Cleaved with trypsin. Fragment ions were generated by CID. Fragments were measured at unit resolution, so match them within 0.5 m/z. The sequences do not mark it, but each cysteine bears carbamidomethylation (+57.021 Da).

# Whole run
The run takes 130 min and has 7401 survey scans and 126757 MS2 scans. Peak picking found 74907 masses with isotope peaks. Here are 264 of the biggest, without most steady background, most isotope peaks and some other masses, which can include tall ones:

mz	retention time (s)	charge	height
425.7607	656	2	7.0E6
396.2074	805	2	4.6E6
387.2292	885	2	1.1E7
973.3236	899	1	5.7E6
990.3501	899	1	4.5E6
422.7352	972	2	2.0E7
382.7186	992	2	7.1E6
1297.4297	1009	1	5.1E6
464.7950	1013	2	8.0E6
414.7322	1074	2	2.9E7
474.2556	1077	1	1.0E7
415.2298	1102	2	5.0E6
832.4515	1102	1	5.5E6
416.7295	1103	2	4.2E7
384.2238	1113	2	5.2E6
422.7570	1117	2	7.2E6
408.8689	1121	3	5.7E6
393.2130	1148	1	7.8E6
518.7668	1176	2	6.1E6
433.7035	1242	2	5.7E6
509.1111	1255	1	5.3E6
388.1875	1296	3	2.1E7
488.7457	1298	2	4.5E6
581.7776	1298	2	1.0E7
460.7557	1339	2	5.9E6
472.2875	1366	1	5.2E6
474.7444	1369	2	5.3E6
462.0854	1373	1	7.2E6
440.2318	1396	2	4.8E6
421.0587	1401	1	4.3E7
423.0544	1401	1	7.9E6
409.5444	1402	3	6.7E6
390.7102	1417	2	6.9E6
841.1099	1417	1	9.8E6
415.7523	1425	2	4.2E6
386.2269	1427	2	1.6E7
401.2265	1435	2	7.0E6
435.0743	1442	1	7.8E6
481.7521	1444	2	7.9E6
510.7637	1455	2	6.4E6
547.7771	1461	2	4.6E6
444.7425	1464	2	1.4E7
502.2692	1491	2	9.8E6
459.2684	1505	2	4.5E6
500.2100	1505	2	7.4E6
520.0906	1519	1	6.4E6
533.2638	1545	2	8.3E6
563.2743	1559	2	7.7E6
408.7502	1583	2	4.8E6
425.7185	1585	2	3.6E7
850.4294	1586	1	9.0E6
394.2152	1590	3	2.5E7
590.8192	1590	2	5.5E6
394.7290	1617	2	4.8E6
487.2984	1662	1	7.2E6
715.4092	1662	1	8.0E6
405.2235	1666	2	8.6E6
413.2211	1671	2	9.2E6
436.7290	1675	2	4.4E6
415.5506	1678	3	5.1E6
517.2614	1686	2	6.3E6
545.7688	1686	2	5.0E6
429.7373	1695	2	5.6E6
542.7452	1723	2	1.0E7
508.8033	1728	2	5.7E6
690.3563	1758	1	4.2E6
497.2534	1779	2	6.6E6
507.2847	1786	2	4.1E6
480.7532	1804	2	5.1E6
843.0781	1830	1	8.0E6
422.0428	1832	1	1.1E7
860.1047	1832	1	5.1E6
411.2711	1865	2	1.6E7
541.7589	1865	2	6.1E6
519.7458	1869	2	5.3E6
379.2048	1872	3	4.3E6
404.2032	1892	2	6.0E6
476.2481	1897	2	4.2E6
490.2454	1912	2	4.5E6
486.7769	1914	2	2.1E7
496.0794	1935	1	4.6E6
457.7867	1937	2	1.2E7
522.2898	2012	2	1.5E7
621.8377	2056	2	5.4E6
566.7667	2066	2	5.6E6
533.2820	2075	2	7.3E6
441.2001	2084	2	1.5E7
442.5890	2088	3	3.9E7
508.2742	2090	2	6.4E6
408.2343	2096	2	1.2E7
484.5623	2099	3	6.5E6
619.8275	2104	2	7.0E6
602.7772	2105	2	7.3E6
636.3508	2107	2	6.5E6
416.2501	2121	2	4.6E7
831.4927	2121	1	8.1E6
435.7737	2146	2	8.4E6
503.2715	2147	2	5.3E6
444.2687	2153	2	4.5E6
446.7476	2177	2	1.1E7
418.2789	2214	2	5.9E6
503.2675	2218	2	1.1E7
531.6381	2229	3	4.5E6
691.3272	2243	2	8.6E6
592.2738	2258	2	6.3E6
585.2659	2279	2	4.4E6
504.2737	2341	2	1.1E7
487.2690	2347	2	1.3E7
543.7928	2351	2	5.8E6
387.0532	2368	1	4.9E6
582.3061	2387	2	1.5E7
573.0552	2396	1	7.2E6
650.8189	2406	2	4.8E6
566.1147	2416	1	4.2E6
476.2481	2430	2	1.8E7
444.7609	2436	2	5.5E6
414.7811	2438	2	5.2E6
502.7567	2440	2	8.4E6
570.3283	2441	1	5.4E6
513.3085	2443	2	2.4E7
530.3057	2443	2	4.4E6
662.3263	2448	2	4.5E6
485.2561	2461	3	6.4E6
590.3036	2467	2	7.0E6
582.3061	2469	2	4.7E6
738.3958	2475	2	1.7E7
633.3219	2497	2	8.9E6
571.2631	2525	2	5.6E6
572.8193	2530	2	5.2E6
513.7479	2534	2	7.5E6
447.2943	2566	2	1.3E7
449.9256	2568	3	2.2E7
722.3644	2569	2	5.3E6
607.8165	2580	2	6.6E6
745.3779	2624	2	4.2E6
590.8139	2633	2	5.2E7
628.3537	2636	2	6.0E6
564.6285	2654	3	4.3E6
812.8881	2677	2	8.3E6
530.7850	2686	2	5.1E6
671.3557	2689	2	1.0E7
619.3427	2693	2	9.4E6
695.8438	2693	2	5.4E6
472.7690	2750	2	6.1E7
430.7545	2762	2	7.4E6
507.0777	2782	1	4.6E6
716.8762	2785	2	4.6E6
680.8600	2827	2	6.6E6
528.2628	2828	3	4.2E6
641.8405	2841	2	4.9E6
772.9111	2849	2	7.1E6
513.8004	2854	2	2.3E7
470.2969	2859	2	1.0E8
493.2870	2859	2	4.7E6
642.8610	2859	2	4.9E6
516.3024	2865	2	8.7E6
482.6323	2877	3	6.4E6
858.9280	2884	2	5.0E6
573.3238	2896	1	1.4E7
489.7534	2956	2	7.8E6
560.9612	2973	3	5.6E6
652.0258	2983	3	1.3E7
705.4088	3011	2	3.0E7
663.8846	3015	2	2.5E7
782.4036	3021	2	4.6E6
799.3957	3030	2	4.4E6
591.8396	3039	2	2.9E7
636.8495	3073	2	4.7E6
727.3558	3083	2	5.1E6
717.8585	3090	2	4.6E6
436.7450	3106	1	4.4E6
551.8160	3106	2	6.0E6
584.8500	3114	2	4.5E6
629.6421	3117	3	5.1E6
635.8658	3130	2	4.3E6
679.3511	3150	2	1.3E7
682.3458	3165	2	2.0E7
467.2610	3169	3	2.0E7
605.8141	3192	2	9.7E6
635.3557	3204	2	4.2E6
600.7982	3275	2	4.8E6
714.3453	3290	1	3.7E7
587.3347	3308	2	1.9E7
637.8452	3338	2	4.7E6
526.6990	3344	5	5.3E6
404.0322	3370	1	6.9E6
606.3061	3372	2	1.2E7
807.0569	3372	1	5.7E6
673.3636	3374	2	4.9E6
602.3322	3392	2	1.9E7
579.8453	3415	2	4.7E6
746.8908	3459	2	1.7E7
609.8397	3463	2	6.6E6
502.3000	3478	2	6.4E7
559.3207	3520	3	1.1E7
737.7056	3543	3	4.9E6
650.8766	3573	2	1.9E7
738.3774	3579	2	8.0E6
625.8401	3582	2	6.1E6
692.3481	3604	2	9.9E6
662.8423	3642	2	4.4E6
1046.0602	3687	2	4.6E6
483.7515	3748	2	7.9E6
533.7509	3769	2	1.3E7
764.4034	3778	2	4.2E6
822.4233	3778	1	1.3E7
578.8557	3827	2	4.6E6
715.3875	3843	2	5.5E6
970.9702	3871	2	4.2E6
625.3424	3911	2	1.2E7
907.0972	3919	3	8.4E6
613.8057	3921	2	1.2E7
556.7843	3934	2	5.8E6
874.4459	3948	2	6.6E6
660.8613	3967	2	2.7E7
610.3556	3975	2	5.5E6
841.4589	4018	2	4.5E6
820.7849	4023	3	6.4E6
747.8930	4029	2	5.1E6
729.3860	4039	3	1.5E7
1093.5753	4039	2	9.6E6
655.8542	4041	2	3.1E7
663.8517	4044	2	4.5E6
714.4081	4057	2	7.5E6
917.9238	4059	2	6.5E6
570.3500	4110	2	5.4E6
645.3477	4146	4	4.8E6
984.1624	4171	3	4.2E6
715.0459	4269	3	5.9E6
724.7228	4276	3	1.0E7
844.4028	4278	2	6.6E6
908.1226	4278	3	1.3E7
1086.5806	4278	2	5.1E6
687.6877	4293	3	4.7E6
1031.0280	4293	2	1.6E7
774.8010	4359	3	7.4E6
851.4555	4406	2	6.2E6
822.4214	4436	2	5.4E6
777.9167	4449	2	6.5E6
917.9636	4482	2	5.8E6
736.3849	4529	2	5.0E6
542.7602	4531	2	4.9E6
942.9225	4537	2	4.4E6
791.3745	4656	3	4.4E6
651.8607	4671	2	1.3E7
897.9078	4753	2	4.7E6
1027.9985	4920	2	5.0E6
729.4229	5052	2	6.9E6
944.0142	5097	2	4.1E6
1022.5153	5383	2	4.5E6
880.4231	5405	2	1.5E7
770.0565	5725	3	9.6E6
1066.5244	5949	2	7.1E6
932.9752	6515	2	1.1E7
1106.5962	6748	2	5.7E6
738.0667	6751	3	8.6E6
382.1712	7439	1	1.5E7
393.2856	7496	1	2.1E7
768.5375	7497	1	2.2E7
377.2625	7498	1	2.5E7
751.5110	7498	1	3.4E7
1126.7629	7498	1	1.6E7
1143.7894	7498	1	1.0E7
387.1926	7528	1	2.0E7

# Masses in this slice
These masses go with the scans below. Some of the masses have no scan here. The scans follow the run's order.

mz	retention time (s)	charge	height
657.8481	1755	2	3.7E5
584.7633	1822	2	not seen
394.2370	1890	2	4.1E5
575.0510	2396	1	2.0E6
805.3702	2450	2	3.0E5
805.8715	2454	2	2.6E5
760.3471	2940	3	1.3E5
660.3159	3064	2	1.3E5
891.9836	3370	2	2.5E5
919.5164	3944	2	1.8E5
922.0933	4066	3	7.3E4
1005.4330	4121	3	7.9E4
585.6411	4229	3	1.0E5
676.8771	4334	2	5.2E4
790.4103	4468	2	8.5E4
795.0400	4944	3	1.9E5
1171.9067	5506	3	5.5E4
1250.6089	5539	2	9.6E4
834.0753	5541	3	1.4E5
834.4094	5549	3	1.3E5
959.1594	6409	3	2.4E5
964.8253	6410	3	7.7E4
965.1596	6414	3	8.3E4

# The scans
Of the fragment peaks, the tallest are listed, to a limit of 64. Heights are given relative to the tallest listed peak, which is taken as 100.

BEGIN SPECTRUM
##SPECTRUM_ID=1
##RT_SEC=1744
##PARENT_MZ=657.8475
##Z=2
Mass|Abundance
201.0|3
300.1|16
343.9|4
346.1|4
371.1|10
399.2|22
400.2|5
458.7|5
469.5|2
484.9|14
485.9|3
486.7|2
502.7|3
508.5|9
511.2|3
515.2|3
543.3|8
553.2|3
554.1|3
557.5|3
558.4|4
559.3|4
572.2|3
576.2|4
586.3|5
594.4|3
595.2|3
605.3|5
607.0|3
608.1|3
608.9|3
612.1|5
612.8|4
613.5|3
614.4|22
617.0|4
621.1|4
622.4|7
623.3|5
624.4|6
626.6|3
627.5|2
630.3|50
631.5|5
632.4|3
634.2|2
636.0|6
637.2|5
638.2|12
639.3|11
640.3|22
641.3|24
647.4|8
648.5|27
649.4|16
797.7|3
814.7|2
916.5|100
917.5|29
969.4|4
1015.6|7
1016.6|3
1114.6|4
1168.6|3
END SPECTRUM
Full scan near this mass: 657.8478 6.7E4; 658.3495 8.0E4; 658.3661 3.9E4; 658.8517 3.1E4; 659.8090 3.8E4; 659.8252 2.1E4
Likeliest peptide: AEVVPASSEVAQK, confident
Peaks accounted for:
ion	m/z
y(3)	346.1
y(9)	916.5
y(9) 2+	458.7
y(10)	1015.6
y(10) 2+	508.5
y(11)	1114.6
y(12) 2+	622.4
b(2)	201.0
b(3)	300.1
b(4)	399.2
b(10)	969.4
b(12)	1168.6
a(4)	371.1
b(4) isotope	400.2
y(9) isotope	917.5
y(10) isotope	1016.6

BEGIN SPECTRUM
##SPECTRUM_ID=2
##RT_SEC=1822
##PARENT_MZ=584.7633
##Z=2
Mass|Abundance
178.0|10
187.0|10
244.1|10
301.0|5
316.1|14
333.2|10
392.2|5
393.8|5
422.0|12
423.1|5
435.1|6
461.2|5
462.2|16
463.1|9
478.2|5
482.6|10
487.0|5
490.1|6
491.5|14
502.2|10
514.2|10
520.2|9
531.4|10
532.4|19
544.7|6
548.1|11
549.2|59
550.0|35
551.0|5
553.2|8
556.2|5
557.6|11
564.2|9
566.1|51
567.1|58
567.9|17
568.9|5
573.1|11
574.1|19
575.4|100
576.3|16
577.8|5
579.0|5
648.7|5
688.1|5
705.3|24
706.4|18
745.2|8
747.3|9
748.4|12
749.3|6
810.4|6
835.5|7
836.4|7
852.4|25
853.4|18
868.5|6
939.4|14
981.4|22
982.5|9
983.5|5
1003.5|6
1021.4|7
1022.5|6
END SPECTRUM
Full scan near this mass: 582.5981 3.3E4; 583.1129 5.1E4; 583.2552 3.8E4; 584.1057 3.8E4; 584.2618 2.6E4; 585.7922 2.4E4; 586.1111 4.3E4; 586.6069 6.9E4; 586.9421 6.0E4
Likeliest peptide: GEEFDGAESVK at M+1, confident
Peaks accounted for:
ion	m/z
y(3)	333.2
y(4)	462.2
y(7)	705.3
y(8)	852.4
y(9)	981.4
b(2)	187.0
b(3)	316.1
b(4)	463.1
b(10)	1021.4
b(10)-H2O	1003.5
a(4)	435.1
precursor-H2O 2+	575.4
y(9) isotope	982.5

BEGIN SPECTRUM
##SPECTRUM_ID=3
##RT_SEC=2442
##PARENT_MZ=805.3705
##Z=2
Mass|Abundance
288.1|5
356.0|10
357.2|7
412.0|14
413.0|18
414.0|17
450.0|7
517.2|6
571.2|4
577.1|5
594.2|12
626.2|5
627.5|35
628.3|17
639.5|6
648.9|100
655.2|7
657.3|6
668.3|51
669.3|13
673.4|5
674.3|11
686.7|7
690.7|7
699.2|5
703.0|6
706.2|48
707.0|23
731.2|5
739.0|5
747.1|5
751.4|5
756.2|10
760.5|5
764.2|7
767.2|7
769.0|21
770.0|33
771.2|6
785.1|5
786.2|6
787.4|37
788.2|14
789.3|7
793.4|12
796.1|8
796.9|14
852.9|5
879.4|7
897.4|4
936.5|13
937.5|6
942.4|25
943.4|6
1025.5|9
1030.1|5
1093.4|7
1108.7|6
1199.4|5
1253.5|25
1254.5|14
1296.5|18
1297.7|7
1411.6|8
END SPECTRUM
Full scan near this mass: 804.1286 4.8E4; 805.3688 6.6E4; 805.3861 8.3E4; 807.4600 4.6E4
Likeliest peptide: VVDPSSCNYACPIK, confident
Peaks accounted for:
ion	m/z
y(4)	517.2
y(6)	751.4
y(8)	1025.5
y(11)	1296.5
y(11) 2+	648.9
y(12)	1411.6
y(12) 2+	706.2
y(13) 2+	756.2
b(10)	1093.4
b(11)	1253.5
y(5)-NH3	571.2
precursor-H2O 2+	796.1
b(11) isotope	1254.5
y(11) isotope	1297.7

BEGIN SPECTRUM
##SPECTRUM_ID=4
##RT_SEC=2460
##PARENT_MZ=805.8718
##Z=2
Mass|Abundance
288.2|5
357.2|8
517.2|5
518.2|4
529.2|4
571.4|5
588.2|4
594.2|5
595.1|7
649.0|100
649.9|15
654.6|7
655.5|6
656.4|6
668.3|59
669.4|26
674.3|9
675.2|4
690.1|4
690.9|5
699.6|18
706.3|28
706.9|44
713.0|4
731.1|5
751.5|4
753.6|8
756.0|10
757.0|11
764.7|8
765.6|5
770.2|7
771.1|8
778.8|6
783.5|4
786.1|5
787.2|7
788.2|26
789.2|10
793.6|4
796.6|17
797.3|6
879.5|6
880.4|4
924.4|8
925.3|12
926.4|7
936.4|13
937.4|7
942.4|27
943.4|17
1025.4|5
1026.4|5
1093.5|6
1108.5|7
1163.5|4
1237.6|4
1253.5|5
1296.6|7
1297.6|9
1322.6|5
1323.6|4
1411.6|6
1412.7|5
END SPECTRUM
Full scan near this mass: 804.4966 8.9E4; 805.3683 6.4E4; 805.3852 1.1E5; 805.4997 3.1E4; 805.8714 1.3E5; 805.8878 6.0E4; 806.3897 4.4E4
Likeliest peptide: VVDPSSCNYACPIK at M+1, confident
Peaks accounted for:
ion	m/z
y(3)	357.2
y(4)	517.2
y(5)	588.2
y(6)	751.5
y(8)	1025.4
y(11)	1296.6
y(11) 2+	649.0
y(12)	1411.6
y(12) 2+	706.3
y(13) 2+	756.0
b(10)	1093.5
b(11)	1253.5
y(5)-NH3	571.4
a(12)	1322.6
precursor-H2O 2+	796.6
y(12) isotope	1412.7

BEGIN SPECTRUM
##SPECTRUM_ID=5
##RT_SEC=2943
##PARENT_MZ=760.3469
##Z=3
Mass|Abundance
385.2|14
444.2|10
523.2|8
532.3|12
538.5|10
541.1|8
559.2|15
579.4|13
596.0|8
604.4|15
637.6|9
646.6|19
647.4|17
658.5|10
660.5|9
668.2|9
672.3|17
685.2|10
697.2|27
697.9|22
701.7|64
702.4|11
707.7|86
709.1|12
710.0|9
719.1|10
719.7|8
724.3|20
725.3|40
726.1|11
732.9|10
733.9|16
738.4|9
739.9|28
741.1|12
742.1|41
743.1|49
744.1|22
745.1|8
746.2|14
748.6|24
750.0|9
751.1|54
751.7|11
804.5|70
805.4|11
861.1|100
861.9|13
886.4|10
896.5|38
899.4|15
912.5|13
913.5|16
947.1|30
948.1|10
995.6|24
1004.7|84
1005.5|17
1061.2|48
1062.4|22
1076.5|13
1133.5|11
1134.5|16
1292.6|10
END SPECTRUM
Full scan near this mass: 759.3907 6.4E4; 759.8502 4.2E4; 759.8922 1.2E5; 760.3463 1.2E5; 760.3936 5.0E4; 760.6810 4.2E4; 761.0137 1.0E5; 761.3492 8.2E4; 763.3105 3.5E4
Likeliest peptide: SAIDTALVDGECNTMEKPGDR, confident
Peaks accounted for:
ion	m/z
y(4)	444.2
y(10) 2+	604.4
y(12) 2+	697.2
y(14) 2+	804.5
y(15) 2+	861.1
y(16) 2+	896.5
y(17) 2+	947.1
y(18) 2+	1004.7
y(19) 2+	1061.2
y(19) 3+	707.7
b(6)	559.2
b(7)	672.3
b(9)	886.4
b(14) 2+	724.3
b(19) 2+ or y(18)-H2O 2+	995.6

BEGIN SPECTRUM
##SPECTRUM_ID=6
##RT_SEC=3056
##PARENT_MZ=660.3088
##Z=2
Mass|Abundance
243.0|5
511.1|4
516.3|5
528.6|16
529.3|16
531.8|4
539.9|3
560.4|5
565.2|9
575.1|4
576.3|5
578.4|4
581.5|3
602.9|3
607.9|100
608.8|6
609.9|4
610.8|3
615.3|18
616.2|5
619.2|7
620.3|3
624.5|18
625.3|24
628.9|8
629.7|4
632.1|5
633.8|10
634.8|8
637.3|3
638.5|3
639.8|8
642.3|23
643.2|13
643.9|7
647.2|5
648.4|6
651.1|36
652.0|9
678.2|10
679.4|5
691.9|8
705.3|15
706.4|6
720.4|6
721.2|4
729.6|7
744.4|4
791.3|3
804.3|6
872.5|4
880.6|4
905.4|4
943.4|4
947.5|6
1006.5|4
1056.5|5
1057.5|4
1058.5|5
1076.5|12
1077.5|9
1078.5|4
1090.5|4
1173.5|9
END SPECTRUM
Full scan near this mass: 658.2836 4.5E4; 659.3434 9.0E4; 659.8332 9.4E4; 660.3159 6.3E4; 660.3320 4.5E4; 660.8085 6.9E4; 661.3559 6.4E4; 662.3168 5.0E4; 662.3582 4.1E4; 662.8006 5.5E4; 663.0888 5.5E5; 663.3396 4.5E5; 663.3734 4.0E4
Likeliest peptide: EAPAFVEQATEQ, confident
Peaks accounted for:
ion	m/z
y(5)	576.3
y(6)	705.3
y(7)	804.3
b(5)	516.3
b(6)	615.3
b(7)	744.4
b(8)	872.5
b(9)	943.4
b(11)	1173.5
precursor-H2O 2+	651.1
b(6) isotope	616.2
y(6) isotope	706.4

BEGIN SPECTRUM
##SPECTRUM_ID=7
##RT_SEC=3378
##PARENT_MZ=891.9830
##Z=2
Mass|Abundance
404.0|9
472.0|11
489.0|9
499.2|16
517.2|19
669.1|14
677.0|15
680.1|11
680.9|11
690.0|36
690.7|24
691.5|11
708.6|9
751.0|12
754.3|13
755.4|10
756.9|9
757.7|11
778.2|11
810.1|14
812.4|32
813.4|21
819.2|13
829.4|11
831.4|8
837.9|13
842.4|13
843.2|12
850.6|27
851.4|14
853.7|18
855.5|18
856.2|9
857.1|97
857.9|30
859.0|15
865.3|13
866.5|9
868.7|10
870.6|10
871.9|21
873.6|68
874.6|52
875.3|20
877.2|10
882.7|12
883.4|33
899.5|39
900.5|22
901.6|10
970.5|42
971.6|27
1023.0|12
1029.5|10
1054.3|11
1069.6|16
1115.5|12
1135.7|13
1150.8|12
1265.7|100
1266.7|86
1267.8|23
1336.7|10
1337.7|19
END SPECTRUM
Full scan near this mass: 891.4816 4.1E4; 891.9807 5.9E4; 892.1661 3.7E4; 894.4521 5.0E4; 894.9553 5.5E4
Likeliest peptide: GGEAMAPVVAPTGGTVLVR at M+1, probable
Peaks accounted for:
ion	m/z
y(9)	899.5
y(10)	970.5
y(11)	1069.6
y(13)	1265.7
y(14)	1336.7
b(6)	517.2
b(9)	812.4
b(10)	883.4
b(6)-H2O	499.2
b(10)-H2O	865.3
precursor-H2O 2+	882.7
b(9) isotope	813.4
b(10)-H2O isotope	866.5
y(9) isotope	900.5
y(10) isotope	971.6
y(13) isotope	1266.7

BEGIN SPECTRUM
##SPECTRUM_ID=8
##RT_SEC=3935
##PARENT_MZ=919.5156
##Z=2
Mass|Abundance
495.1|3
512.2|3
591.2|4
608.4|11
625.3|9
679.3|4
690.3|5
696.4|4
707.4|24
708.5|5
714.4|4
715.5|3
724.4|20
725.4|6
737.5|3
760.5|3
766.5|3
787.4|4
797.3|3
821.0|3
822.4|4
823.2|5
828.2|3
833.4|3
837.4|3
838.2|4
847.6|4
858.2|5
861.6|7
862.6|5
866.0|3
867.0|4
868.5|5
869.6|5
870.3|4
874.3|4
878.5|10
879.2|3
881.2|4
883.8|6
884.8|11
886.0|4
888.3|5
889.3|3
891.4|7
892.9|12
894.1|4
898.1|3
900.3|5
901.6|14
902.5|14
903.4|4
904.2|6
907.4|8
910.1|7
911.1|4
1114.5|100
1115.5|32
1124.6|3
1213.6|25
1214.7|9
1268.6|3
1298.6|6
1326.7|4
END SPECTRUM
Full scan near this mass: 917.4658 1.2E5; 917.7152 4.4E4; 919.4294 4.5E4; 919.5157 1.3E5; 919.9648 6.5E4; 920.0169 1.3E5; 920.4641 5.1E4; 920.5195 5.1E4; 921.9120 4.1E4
Likeliest peptide: LAVNNIVPETPSEITLK, probable
Peaks accounted for:
ion	m/z
y(6)	690.3
y(7)	787.4
y(10)	1114.5
y(11)	1213.6
y(12)	1326.7
b(5)	512.2
b(6)	625.3
b(7)	724.4
b(6)-NH3	608.4
b(7)-NH3	707.4
a(7)	696.4
b(7)-NH3 isotope	708.5
b(7) isotope	725.4
y(10) isotope	1115.5
y(11) isotope	1214.7

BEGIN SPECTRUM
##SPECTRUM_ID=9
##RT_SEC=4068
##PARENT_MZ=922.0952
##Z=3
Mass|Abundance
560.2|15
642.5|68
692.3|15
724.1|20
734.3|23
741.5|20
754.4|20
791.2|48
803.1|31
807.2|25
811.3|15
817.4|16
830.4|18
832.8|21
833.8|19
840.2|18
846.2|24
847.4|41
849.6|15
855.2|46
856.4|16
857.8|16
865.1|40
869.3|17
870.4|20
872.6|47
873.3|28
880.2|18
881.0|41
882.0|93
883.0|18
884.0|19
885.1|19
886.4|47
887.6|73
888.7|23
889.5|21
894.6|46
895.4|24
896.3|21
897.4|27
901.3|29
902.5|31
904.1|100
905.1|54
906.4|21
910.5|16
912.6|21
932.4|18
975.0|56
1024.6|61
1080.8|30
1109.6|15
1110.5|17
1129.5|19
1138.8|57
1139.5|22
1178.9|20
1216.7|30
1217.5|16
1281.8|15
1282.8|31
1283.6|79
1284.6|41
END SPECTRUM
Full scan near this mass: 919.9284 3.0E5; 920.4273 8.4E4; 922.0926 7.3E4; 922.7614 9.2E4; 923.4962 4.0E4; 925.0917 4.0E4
Likeliest peptide: SLMGVDIVSVASGCTACHCVALGADGR at M+1, probable
Peaks accounted for:
ion	m/z
y(15) 2+	803.1
y(17) 2+	882.0
y(19) 2+	975.0
y(20) 2+	1024.6
y(22) 2+	1138.8
b(9)	902.5
b(17) 2+ or y(25) 3+	855.2
b(13) or y(24) 2+	1216.7

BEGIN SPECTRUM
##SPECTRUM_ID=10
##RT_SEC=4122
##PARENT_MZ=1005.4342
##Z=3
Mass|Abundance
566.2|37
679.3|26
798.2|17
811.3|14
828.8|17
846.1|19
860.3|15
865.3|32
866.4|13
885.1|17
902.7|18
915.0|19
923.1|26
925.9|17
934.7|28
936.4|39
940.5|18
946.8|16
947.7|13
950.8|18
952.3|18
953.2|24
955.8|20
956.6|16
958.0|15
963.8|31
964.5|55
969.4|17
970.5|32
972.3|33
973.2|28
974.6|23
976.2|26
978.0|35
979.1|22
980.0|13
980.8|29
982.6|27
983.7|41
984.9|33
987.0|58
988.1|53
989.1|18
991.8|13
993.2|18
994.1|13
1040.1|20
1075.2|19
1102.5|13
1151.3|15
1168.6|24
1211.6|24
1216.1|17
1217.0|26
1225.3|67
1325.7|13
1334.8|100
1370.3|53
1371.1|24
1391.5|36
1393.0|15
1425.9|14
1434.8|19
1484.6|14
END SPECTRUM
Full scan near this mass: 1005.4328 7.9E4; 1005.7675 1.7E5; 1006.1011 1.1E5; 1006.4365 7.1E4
Likeliest peptide: FQAPSEGNHNLTSFCLCDAWIGCDSK, confident
Peaks accounted for:
ion	m/z
y(5)	566.2
y(6)	679.3
y(7)	865.3
y(8)	936.4
y(10)	1211.6
y(12)	1484.6
y(14) 2+	860.3
y(21) 3+	828.8
y(23) 2+	1334.8
y(24) 2+	1370.3
b(15) 2+	846.1
b(16) 2+	902.7
b(17) 2+	982.6
b(18) 2+	1040.1
b(20) 2+	1168.6
b(21) 2+	1225.3
b(24) 2+	1391.5
b(25) 2+	1434.8
b(21)-H2O 2+	1216.1
y(7) isotope	866.4

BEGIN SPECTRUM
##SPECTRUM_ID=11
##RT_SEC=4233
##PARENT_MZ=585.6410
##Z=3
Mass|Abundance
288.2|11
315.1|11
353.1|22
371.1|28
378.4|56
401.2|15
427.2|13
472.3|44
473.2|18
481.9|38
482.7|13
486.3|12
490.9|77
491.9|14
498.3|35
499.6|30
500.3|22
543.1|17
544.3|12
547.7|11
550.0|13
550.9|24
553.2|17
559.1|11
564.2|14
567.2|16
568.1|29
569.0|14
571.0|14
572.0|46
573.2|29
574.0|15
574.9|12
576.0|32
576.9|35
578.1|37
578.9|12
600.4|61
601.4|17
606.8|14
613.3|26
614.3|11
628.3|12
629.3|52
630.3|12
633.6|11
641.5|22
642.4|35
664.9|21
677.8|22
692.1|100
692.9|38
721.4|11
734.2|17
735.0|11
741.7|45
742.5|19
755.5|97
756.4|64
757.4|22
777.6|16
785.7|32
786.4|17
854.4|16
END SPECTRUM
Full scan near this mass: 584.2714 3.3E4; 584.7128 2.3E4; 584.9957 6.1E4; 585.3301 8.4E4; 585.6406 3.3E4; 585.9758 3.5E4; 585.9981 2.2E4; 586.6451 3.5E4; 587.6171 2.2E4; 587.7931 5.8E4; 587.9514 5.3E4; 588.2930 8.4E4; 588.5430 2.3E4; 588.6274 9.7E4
Likeliest peptide: AIELADPMENAGAALIR, confident
Peaks accounted for:
ion	m/z
y(2)	288.2
y(3)	401.2
y(4)	472.3
y(6)	600.4
y(11) 2+	572.0
y(12) 2+	629.3
y(13) 2+	664.9
y(14) 2+	721.4
y(15) 2+	785.7
b(4)	427.2
b(5)	498.3
b(6)	613.3
b(11) 2+	578.1
b(12) 2+	606.8
b(13) 2+	642.4
b(14) 2+	677.8
y(4) isotope	473.2
y(6) isotope	601.4
b(6) isotope	614.3

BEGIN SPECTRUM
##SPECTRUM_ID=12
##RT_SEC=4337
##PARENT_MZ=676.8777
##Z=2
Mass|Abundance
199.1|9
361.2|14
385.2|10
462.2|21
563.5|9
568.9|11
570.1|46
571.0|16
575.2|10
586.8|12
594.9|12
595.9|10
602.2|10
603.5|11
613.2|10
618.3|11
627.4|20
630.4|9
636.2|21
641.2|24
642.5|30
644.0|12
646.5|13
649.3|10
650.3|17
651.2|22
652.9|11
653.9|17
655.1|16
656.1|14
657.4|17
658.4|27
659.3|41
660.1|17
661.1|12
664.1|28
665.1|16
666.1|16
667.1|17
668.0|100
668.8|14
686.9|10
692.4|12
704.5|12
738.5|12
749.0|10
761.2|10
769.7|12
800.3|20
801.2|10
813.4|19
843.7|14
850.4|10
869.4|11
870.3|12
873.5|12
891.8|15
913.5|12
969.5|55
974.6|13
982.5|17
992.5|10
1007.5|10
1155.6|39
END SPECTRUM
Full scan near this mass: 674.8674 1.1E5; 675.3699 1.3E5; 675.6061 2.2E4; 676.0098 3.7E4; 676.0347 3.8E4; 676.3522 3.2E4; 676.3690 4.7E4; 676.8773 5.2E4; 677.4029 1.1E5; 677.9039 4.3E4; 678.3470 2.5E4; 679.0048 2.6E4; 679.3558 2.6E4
Likeliest peptide: VATVLMYLTDVK, confident
Peaks accounted for:
ion	m/z
y(3)	361.2
y(4)	462.2
y(5)	575.2
y(6)	738.5
y(7)	869.4
y(8)	982.5
y(11) 2+	627.4
b(9)	992.5
b(8)-H2O	873.5
b(9)-H2O	974.6
precursor-H2O 2+	668.0

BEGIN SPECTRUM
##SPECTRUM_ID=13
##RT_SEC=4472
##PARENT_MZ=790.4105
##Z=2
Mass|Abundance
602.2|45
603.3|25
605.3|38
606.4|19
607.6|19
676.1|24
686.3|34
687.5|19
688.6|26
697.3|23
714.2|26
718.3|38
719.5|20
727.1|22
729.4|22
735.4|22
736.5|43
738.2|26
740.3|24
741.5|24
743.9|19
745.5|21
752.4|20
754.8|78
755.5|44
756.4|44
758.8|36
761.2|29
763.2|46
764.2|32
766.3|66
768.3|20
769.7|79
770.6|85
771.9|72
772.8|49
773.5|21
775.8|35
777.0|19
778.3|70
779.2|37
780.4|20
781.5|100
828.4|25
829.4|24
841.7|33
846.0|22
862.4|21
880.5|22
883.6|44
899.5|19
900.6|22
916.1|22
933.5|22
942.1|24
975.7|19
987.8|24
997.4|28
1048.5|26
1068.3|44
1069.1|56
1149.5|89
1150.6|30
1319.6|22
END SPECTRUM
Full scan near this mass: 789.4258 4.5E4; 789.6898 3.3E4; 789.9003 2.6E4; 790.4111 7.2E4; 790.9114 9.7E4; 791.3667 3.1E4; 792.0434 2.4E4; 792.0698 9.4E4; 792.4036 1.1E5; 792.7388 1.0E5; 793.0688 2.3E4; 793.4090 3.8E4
Likeliest peptide: LFGITDSQIDIAMR, confident
Peaks accounted for:
ion	m/z
y(5)	605.3
y(6)	718.3
y(8)	933.5
y(9)	1048.5
y(10)	1149.5
y(12)	1319.6
b(8)	862.4
y(7)-H2O	828.4
precursor-H2O 2+	781.5
y(5) isotope	606.4
y(6) isotope	719.5
y(10) isotope	1150.6

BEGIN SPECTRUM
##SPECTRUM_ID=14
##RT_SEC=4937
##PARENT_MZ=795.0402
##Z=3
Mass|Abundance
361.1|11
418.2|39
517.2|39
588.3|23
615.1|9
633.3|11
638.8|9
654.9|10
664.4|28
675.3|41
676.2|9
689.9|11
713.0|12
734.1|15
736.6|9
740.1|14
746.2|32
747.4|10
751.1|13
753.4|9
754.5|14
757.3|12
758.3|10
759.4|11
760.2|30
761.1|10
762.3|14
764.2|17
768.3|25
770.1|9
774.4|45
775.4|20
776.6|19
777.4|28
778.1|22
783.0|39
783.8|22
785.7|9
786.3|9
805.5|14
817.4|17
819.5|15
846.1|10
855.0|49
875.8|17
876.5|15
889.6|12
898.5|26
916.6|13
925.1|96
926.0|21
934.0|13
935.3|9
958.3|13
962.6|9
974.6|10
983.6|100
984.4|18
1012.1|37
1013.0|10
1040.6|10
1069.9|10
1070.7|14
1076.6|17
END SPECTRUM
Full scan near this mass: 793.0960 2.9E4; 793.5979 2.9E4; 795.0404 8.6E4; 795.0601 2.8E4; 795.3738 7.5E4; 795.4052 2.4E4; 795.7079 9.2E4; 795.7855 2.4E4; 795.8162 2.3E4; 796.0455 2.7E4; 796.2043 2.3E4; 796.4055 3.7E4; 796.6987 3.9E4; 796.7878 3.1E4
Likeliest peptide: EASDMVLADDNFSTIVSAVGEGR, probable
Peaks accounted for:
ion	m/z
y(3)	361.1
y(4)	418.2
y(5)	517.2
y(6)	588.3
y(7)	675.3
y(8)	774.4
y(16) 2+	819.5
y(17) 2+	875.8
b(7)	746.2
b(8)	817.4
b(12) 2+	654.9
b(15) 2+	805.5
b(16) 2+	855.0
b(17) 2+	898.5
b(18) 2+	934.0
b(19) 2+	983.6
b(20) 2+	1012.1
b(21) 2+	1076.6
y(8)-NH3	757.3
b(18)-H2O 2+	925.1
y(7) isotope	676.2
y(8) isotope	775.4

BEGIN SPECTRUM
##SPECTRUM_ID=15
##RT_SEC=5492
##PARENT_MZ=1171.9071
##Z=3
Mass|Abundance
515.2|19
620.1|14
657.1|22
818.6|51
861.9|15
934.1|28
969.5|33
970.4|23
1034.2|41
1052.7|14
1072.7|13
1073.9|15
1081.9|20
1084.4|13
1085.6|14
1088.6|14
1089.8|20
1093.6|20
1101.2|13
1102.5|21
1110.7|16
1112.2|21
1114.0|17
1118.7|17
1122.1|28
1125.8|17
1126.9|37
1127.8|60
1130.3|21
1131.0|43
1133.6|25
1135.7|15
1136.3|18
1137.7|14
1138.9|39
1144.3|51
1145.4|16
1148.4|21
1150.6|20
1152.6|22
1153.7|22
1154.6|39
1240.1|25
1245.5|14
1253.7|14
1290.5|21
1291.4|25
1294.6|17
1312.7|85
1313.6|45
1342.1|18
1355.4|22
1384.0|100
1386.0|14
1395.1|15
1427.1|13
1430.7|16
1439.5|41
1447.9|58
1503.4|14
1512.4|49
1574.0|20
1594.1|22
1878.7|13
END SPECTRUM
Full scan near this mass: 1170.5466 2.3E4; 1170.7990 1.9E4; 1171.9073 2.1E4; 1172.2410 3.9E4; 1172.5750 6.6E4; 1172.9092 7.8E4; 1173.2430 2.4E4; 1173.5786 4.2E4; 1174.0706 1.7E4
Likeliest peptide: DPDYEQGETLLWEASGSPLIPLSEFSHPSIAK, confident
Peaks accounted for:
ion	m/z
y(5)	515.2
y(10)	1102.5
y(12)	1312.7
y(12) 2+	657.1
y(15) 2+	818.6
y(16) 2+	861.9
y(18) 2+	934.1
y(19) 2+	969.5
y(20) 2+	1034.2
y(21) 2+	1126.9
y(23) 2+	1240.1
y(25) 2+	1355.4
y(26) 2+	1384.0
y(27) 2+	1447.9
y(28) 2+	1512.4
y(29) 2+	1594.1
b(5)	620.1
b(10)	1148.4
b(17)	1878.7
y(10)-NH3	1085.6
y(12)-H2O	1294.6
y(28)-H2O 2+	1503.4
b(12)-NH3	1430.7
y(12) isotope	1313.6

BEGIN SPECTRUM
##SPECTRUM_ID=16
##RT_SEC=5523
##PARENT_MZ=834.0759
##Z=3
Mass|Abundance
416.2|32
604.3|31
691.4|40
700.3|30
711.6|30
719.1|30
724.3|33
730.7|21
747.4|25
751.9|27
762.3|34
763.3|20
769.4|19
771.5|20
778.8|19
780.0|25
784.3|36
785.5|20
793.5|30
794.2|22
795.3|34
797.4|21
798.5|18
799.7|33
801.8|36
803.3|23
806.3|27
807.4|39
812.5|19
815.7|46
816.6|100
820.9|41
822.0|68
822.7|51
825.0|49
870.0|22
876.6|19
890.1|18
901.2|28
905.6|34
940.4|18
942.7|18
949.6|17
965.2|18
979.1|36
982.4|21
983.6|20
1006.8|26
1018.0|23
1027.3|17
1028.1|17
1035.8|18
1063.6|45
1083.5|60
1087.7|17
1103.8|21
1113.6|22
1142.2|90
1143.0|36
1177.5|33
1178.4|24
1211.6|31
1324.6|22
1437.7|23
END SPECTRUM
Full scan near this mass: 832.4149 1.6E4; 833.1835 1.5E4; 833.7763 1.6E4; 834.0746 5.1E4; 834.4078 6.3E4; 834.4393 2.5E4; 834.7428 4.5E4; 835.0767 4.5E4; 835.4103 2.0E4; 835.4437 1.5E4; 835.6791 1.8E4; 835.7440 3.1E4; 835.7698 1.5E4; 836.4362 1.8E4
Likeliest peptide: FSSCLEATLSDLLGDEASSSLVAK, probable
Peaks accounted for:
ion	m/z
y(6)	604.3
y(7)	691.4
y(8)	762.3
y(11)	1063.6
y(16) 2+	803.3
b(6)	724.3
b(7)	795.3
b(11)	1211.6
b(12)	1324.6
b(13)	1437.7
b(16) 2+	870.0
b(17) 2+	905.6
b(20) 2+	1035.8
b(22) 2+	1142.2
b(21)-H2O 2+	1083.5
b(23) 2+ or y(23) 2+	1177.5
y(8) isotope	763.3

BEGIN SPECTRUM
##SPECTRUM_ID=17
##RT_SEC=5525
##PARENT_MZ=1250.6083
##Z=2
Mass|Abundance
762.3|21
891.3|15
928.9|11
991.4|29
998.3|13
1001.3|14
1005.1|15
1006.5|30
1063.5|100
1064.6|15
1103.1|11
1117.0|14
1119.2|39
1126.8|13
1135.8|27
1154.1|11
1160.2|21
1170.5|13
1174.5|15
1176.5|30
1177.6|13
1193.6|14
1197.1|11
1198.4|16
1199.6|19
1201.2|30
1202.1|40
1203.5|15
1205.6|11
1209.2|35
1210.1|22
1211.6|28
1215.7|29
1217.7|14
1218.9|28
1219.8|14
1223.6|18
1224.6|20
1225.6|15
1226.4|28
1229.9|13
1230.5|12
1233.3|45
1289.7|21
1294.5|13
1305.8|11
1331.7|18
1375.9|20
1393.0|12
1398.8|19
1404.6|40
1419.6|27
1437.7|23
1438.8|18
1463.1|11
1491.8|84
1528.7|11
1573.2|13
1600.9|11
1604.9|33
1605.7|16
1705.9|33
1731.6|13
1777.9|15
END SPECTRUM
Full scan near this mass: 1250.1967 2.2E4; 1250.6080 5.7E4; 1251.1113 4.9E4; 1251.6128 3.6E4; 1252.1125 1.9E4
Same neutral mass as scan 16, in a different charge state and at about the same time. Recurring here: that scan's b(11), b(13), y(8) and y(11).
Likeliest peptide: FSSCLEATLSDLLGDEASSSLVAK, probable
Peaks accounted for:
ion	m/z
y(8)	762.3
y(9)	891.3
y(10)	1006.5
y(11)	1063.5
y(12)	1176.5
y(13)	1289.7
y(14)	1404.6
y(15)	1491.8
y(16)	1604.9
y(17)	1705.9
b(11)	1211.6
b(13)	1437.7
b(9)-H2O	991.4
b(11)-H2O	1193.6
b(13)-H2O	1419.6
y(11) isotope	1064.6
y(12) isotope	1177.6
b(13) isotope	1438.8
y(16) isotope	1605.7

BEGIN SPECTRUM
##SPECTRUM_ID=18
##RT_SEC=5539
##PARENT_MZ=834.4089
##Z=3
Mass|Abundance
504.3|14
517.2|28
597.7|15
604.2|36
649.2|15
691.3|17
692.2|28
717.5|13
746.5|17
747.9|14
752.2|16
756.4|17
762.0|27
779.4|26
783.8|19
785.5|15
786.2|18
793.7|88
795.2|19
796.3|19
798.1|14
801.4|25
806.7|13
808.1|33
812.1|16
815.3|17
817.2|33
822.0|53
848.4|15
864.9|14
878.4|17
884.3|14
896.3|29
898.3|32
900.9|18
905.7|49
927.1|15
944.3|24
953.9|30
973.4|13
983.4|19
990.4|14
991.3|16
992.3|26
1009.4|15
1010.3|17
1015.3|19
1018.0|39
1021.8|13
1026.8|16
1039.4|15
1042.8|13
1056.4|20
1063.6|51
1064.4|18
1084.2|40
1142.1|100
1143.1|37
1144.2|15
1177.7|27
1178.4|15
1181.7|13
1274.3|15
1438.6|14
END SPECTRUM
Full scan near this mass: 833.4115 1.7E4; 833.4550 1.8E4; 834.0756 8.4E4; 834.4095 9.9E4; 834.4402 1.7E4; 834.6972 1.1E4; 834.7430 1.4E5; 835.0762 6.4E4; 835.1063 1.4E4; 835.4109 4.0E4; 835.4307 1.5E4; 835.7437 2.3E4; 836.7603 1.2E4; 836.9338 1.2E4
Likeliest peptide: FSSCLEATLSDLLGDEASSSLVAK at M+1, probable
Peaks accounted for:
ion	m/z
y(5)	517.2
y(6)	604.2
y(7)	691.3
y(11)	1063.6
y(15) 2+	746.5
y(19) 2+	953.9
y(20) 2+	1010.3
b(7)	795.2
b(8)	896.3
b(9)	1009.4
b(14) 2+	747.9
b(17) 2+	905.7
b(19) 2+	992.3
b(22) 2+	1142.1
b(9)-H2O	991.3

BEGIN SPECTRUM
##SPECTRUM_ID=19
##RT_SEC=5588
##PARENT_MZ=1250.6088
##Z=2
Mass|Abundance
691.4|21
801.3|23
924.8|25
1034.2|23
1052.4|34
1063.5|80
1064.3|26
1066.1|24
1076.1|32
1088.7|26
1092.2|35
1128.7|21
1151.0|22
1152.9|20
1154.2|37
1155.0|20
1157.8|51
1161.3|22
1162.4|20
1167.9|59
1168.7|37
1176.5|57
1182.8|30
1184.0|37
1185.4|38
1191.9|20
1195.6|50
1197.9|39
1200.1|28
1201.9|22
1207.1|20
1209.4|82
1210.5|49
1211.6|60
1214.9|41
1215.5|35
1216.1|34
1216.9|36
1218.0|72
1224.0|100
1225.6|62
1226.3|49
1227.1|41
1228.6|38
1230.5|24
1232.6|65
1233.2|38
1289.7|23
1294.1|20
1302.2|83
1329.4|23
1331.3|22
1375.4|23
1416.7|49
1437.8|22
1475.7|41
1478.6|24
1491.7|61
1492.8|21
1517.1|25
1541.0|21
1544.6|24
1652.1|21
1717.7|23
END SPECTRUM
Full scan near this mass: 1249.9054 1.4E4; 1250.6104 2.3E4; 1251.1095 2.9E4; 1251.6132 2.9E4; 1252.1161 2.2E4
The same precursor as scan 17. The peaks in common include that scan's b(11), b(13), y(11), y(12), y(13) and y(15).
Likeliest peptide: FSSCLEATLSDLLGDEASSSLVAK, possible
Peaks accounted for:
ion	m/z
y(7)	691.4
y(11)	1063.5
y(12)	1176.5
y(13)	1289.7
y(15)	1491.7
b(11)	1211.6
b(13)	1437.8
y(15) isotope	1492.8

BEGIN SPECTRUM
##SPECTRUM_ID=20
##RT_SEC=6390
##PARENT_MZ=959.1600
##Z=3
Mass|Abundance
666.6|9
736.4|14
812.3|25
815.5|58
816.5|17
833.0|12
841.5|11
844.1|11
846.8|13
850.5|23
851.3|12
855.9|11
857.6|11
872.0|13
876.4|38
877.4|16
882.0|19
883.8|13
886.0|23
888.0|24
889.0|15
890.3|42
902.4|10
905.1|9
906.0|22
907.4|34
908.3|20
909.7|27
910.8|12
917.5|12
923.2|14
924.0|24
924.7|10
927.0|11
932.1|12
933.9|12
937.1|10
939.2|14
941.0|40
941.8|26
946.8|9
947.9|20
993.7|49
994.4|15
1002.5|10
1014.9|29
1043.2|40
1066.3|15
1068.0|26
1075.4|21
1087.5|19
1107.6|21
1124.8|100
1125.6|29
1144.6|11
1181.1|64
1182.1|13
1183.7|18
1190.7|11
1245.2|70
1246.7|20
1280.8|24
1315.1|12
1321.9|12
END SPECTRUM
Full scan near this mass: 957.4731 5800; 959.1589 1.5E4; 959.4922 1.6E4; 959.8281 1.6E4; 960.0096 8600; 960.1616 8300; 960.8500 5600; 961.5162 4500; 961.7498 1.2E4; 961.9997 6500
Likeliest peptide: DVTAQIVYATIAGDIVMAAAYSHELPR, probable
Peaks accounted for:
ion	m/z
y(9)	1043.2
y(15) 2+	815.5
y(17) 2+	907.4
y(19) 2+	993.7
y(21) 2+	1124.8
y(22) 2+	1181.1
y(24) 2+	1280.8
b(8)	890.3
y(23) 2+ or y(11)	1245.2

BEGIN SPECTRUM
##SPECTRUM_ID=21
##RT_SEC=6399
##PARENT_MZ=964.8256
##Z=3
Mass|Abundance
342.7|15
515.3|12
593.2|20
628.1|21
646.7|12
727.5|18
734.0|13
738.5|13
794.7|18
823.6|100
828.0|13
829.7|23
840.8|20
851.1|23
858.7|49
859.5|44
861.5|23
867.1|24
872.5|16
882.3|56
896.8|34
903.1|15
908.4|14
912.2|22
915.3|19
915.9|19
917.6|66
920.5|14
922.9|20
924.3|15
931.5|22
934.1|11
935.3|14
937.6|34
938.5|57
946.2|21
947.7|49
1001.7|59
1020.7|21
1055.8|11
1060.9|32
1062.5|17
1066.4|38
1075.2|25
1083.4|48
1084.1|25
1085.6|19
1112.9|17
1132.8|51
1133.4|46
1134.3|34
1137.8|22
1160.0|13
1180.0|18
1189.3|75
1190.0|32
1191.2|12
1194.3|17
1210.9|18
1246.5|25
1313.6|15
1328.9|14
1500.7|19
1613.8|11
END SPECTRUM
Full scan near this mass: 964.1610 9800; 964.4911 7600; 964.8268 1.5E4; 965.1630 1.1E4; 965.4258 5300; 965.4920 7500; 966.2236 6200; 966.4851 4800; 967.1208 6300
Likeliest peptide: DVTAQIVYATIAGDIVM[+15.9949]AAAYSHELPR at M+1, probable
Peaks accounted for:
ion	m/z
y(6)	738.5
y(14) 2+	794.7
y(15) 2+	823.6
y(16) 2+	858.7
y(19) 2+	1001.7
y(20) 2+	1083.4
y(21) 2+	1132.8
y(22) 2+	1189.3
b(5)	515.3
b(6)	628.1
b(7)	727.5
b(10)	1062.5
b(12)	1246.5
b(23) 2+	1190.0
b(8)-H2O	872.5
y(17) 2+ or b(18)-H2O 2+	915.9

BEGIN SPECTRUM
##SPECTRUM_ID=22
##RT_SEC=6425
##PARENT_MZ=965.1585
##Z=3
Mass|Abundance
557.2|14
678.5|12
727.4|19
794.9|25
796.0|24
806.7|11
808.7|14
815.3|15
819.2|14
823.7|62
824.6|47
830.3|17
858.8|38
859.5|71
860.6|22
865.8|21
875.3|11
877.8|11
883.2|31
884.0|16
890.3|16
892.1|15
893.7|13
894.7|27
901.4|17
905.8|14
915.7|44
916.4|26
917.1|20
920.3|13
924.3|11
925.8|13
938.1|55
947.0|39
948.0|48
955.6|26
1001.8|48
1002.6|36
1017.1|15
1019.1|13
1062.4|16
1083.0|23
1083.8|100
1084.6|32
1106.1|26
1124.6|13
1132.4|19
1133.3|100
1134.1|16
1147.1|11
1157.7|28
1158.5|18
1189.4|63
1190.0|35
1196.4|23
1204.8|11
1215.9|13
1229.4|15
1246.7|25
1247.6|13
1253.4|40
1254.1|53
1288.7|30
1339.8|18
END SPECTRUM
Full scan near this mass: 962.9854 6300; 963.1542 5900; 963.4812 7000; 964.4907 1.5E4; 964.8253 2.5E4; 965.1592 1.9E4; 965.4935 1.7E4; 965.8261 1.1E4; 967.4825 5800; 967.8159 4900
Likeliest peptide: DVTAQIVYATIAGDIVM[+15.9949]AAAYSHELPR at M+2, probable
Peaks accounted for:
ion	m/z
y(7)	901.4
y(14) 2+	794.9
y(15) 2+	823.7
y(16) 2+	858.8
y(17) 2+	915.7
y(19) 2+	1001.8
y(20) 2+	1083.0
y(22) 2+	1189.4
y(23) 2+	1253.4
y(24) 2+	1288.7
b(7)	727.4
b(8)	890.3
b(10)	1062.4
b(12)	1246.7
b(23) 2+	1190.0
b(24) 2+	1254.1
b(11)-H2O	1157.7
b(11)-H2O isotope	1158.5
b(12) isotope	1247.6

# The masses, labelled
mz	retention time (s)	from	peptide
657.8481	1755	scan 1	AEVVPASSEVAQK
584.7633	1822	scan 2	GEEFDGAESVK at M+1
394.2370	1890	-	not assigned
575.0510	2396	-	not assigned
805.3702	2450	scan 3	VVDPSSCNYACPIK
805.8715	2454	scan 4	VVDPSSCNYACPIK at M+1
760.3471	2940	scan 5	SAIDTALVDGECNTMEKPGDR
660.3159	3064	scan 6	EAPAFVEQATEQ
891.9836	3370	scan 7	GGEAMAPVVAPTGGTVLVR at M+1
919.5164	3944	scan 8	LAVNNIVPETPSEITLK
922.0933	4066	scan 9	SLMGVDIVSVASGCTACHCVALGADGR at M+1
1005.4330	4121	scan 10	FQAPSEGNHNLTSFCLCDAWIGCDSK
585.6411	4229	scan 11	AIELADPMENAGAALIR
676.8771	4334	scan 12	VATVLMYLTDVK
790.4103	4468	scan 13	LFGITDSQIDIAMR
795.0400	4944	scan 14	EASDMVLADDNFSTIVSAVGEGR
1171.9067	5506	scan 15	DPDYEQGETLLWEASGSPLIPLSEFSHPSIAK
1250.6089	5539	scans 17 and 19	FSSCLEATLSDLLGDEASSSLVAK
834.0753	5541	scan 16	FSSCLEATLSDLLGDEASSSLVAK
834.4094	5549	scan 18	FSSCLEATLSDLLGDEASSSLVAK at M+1
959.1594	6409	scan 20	DVTAQIVYATIAGDIVMAAAYSHELPR
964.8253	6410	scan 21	DVTAQIVYATIAGDIVM[+15.9949]AAAYSHELPR at M+1
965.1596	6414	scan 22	DVTAQIVYATIAGDIVM[+15.9949]AAAYSHELPR at M+2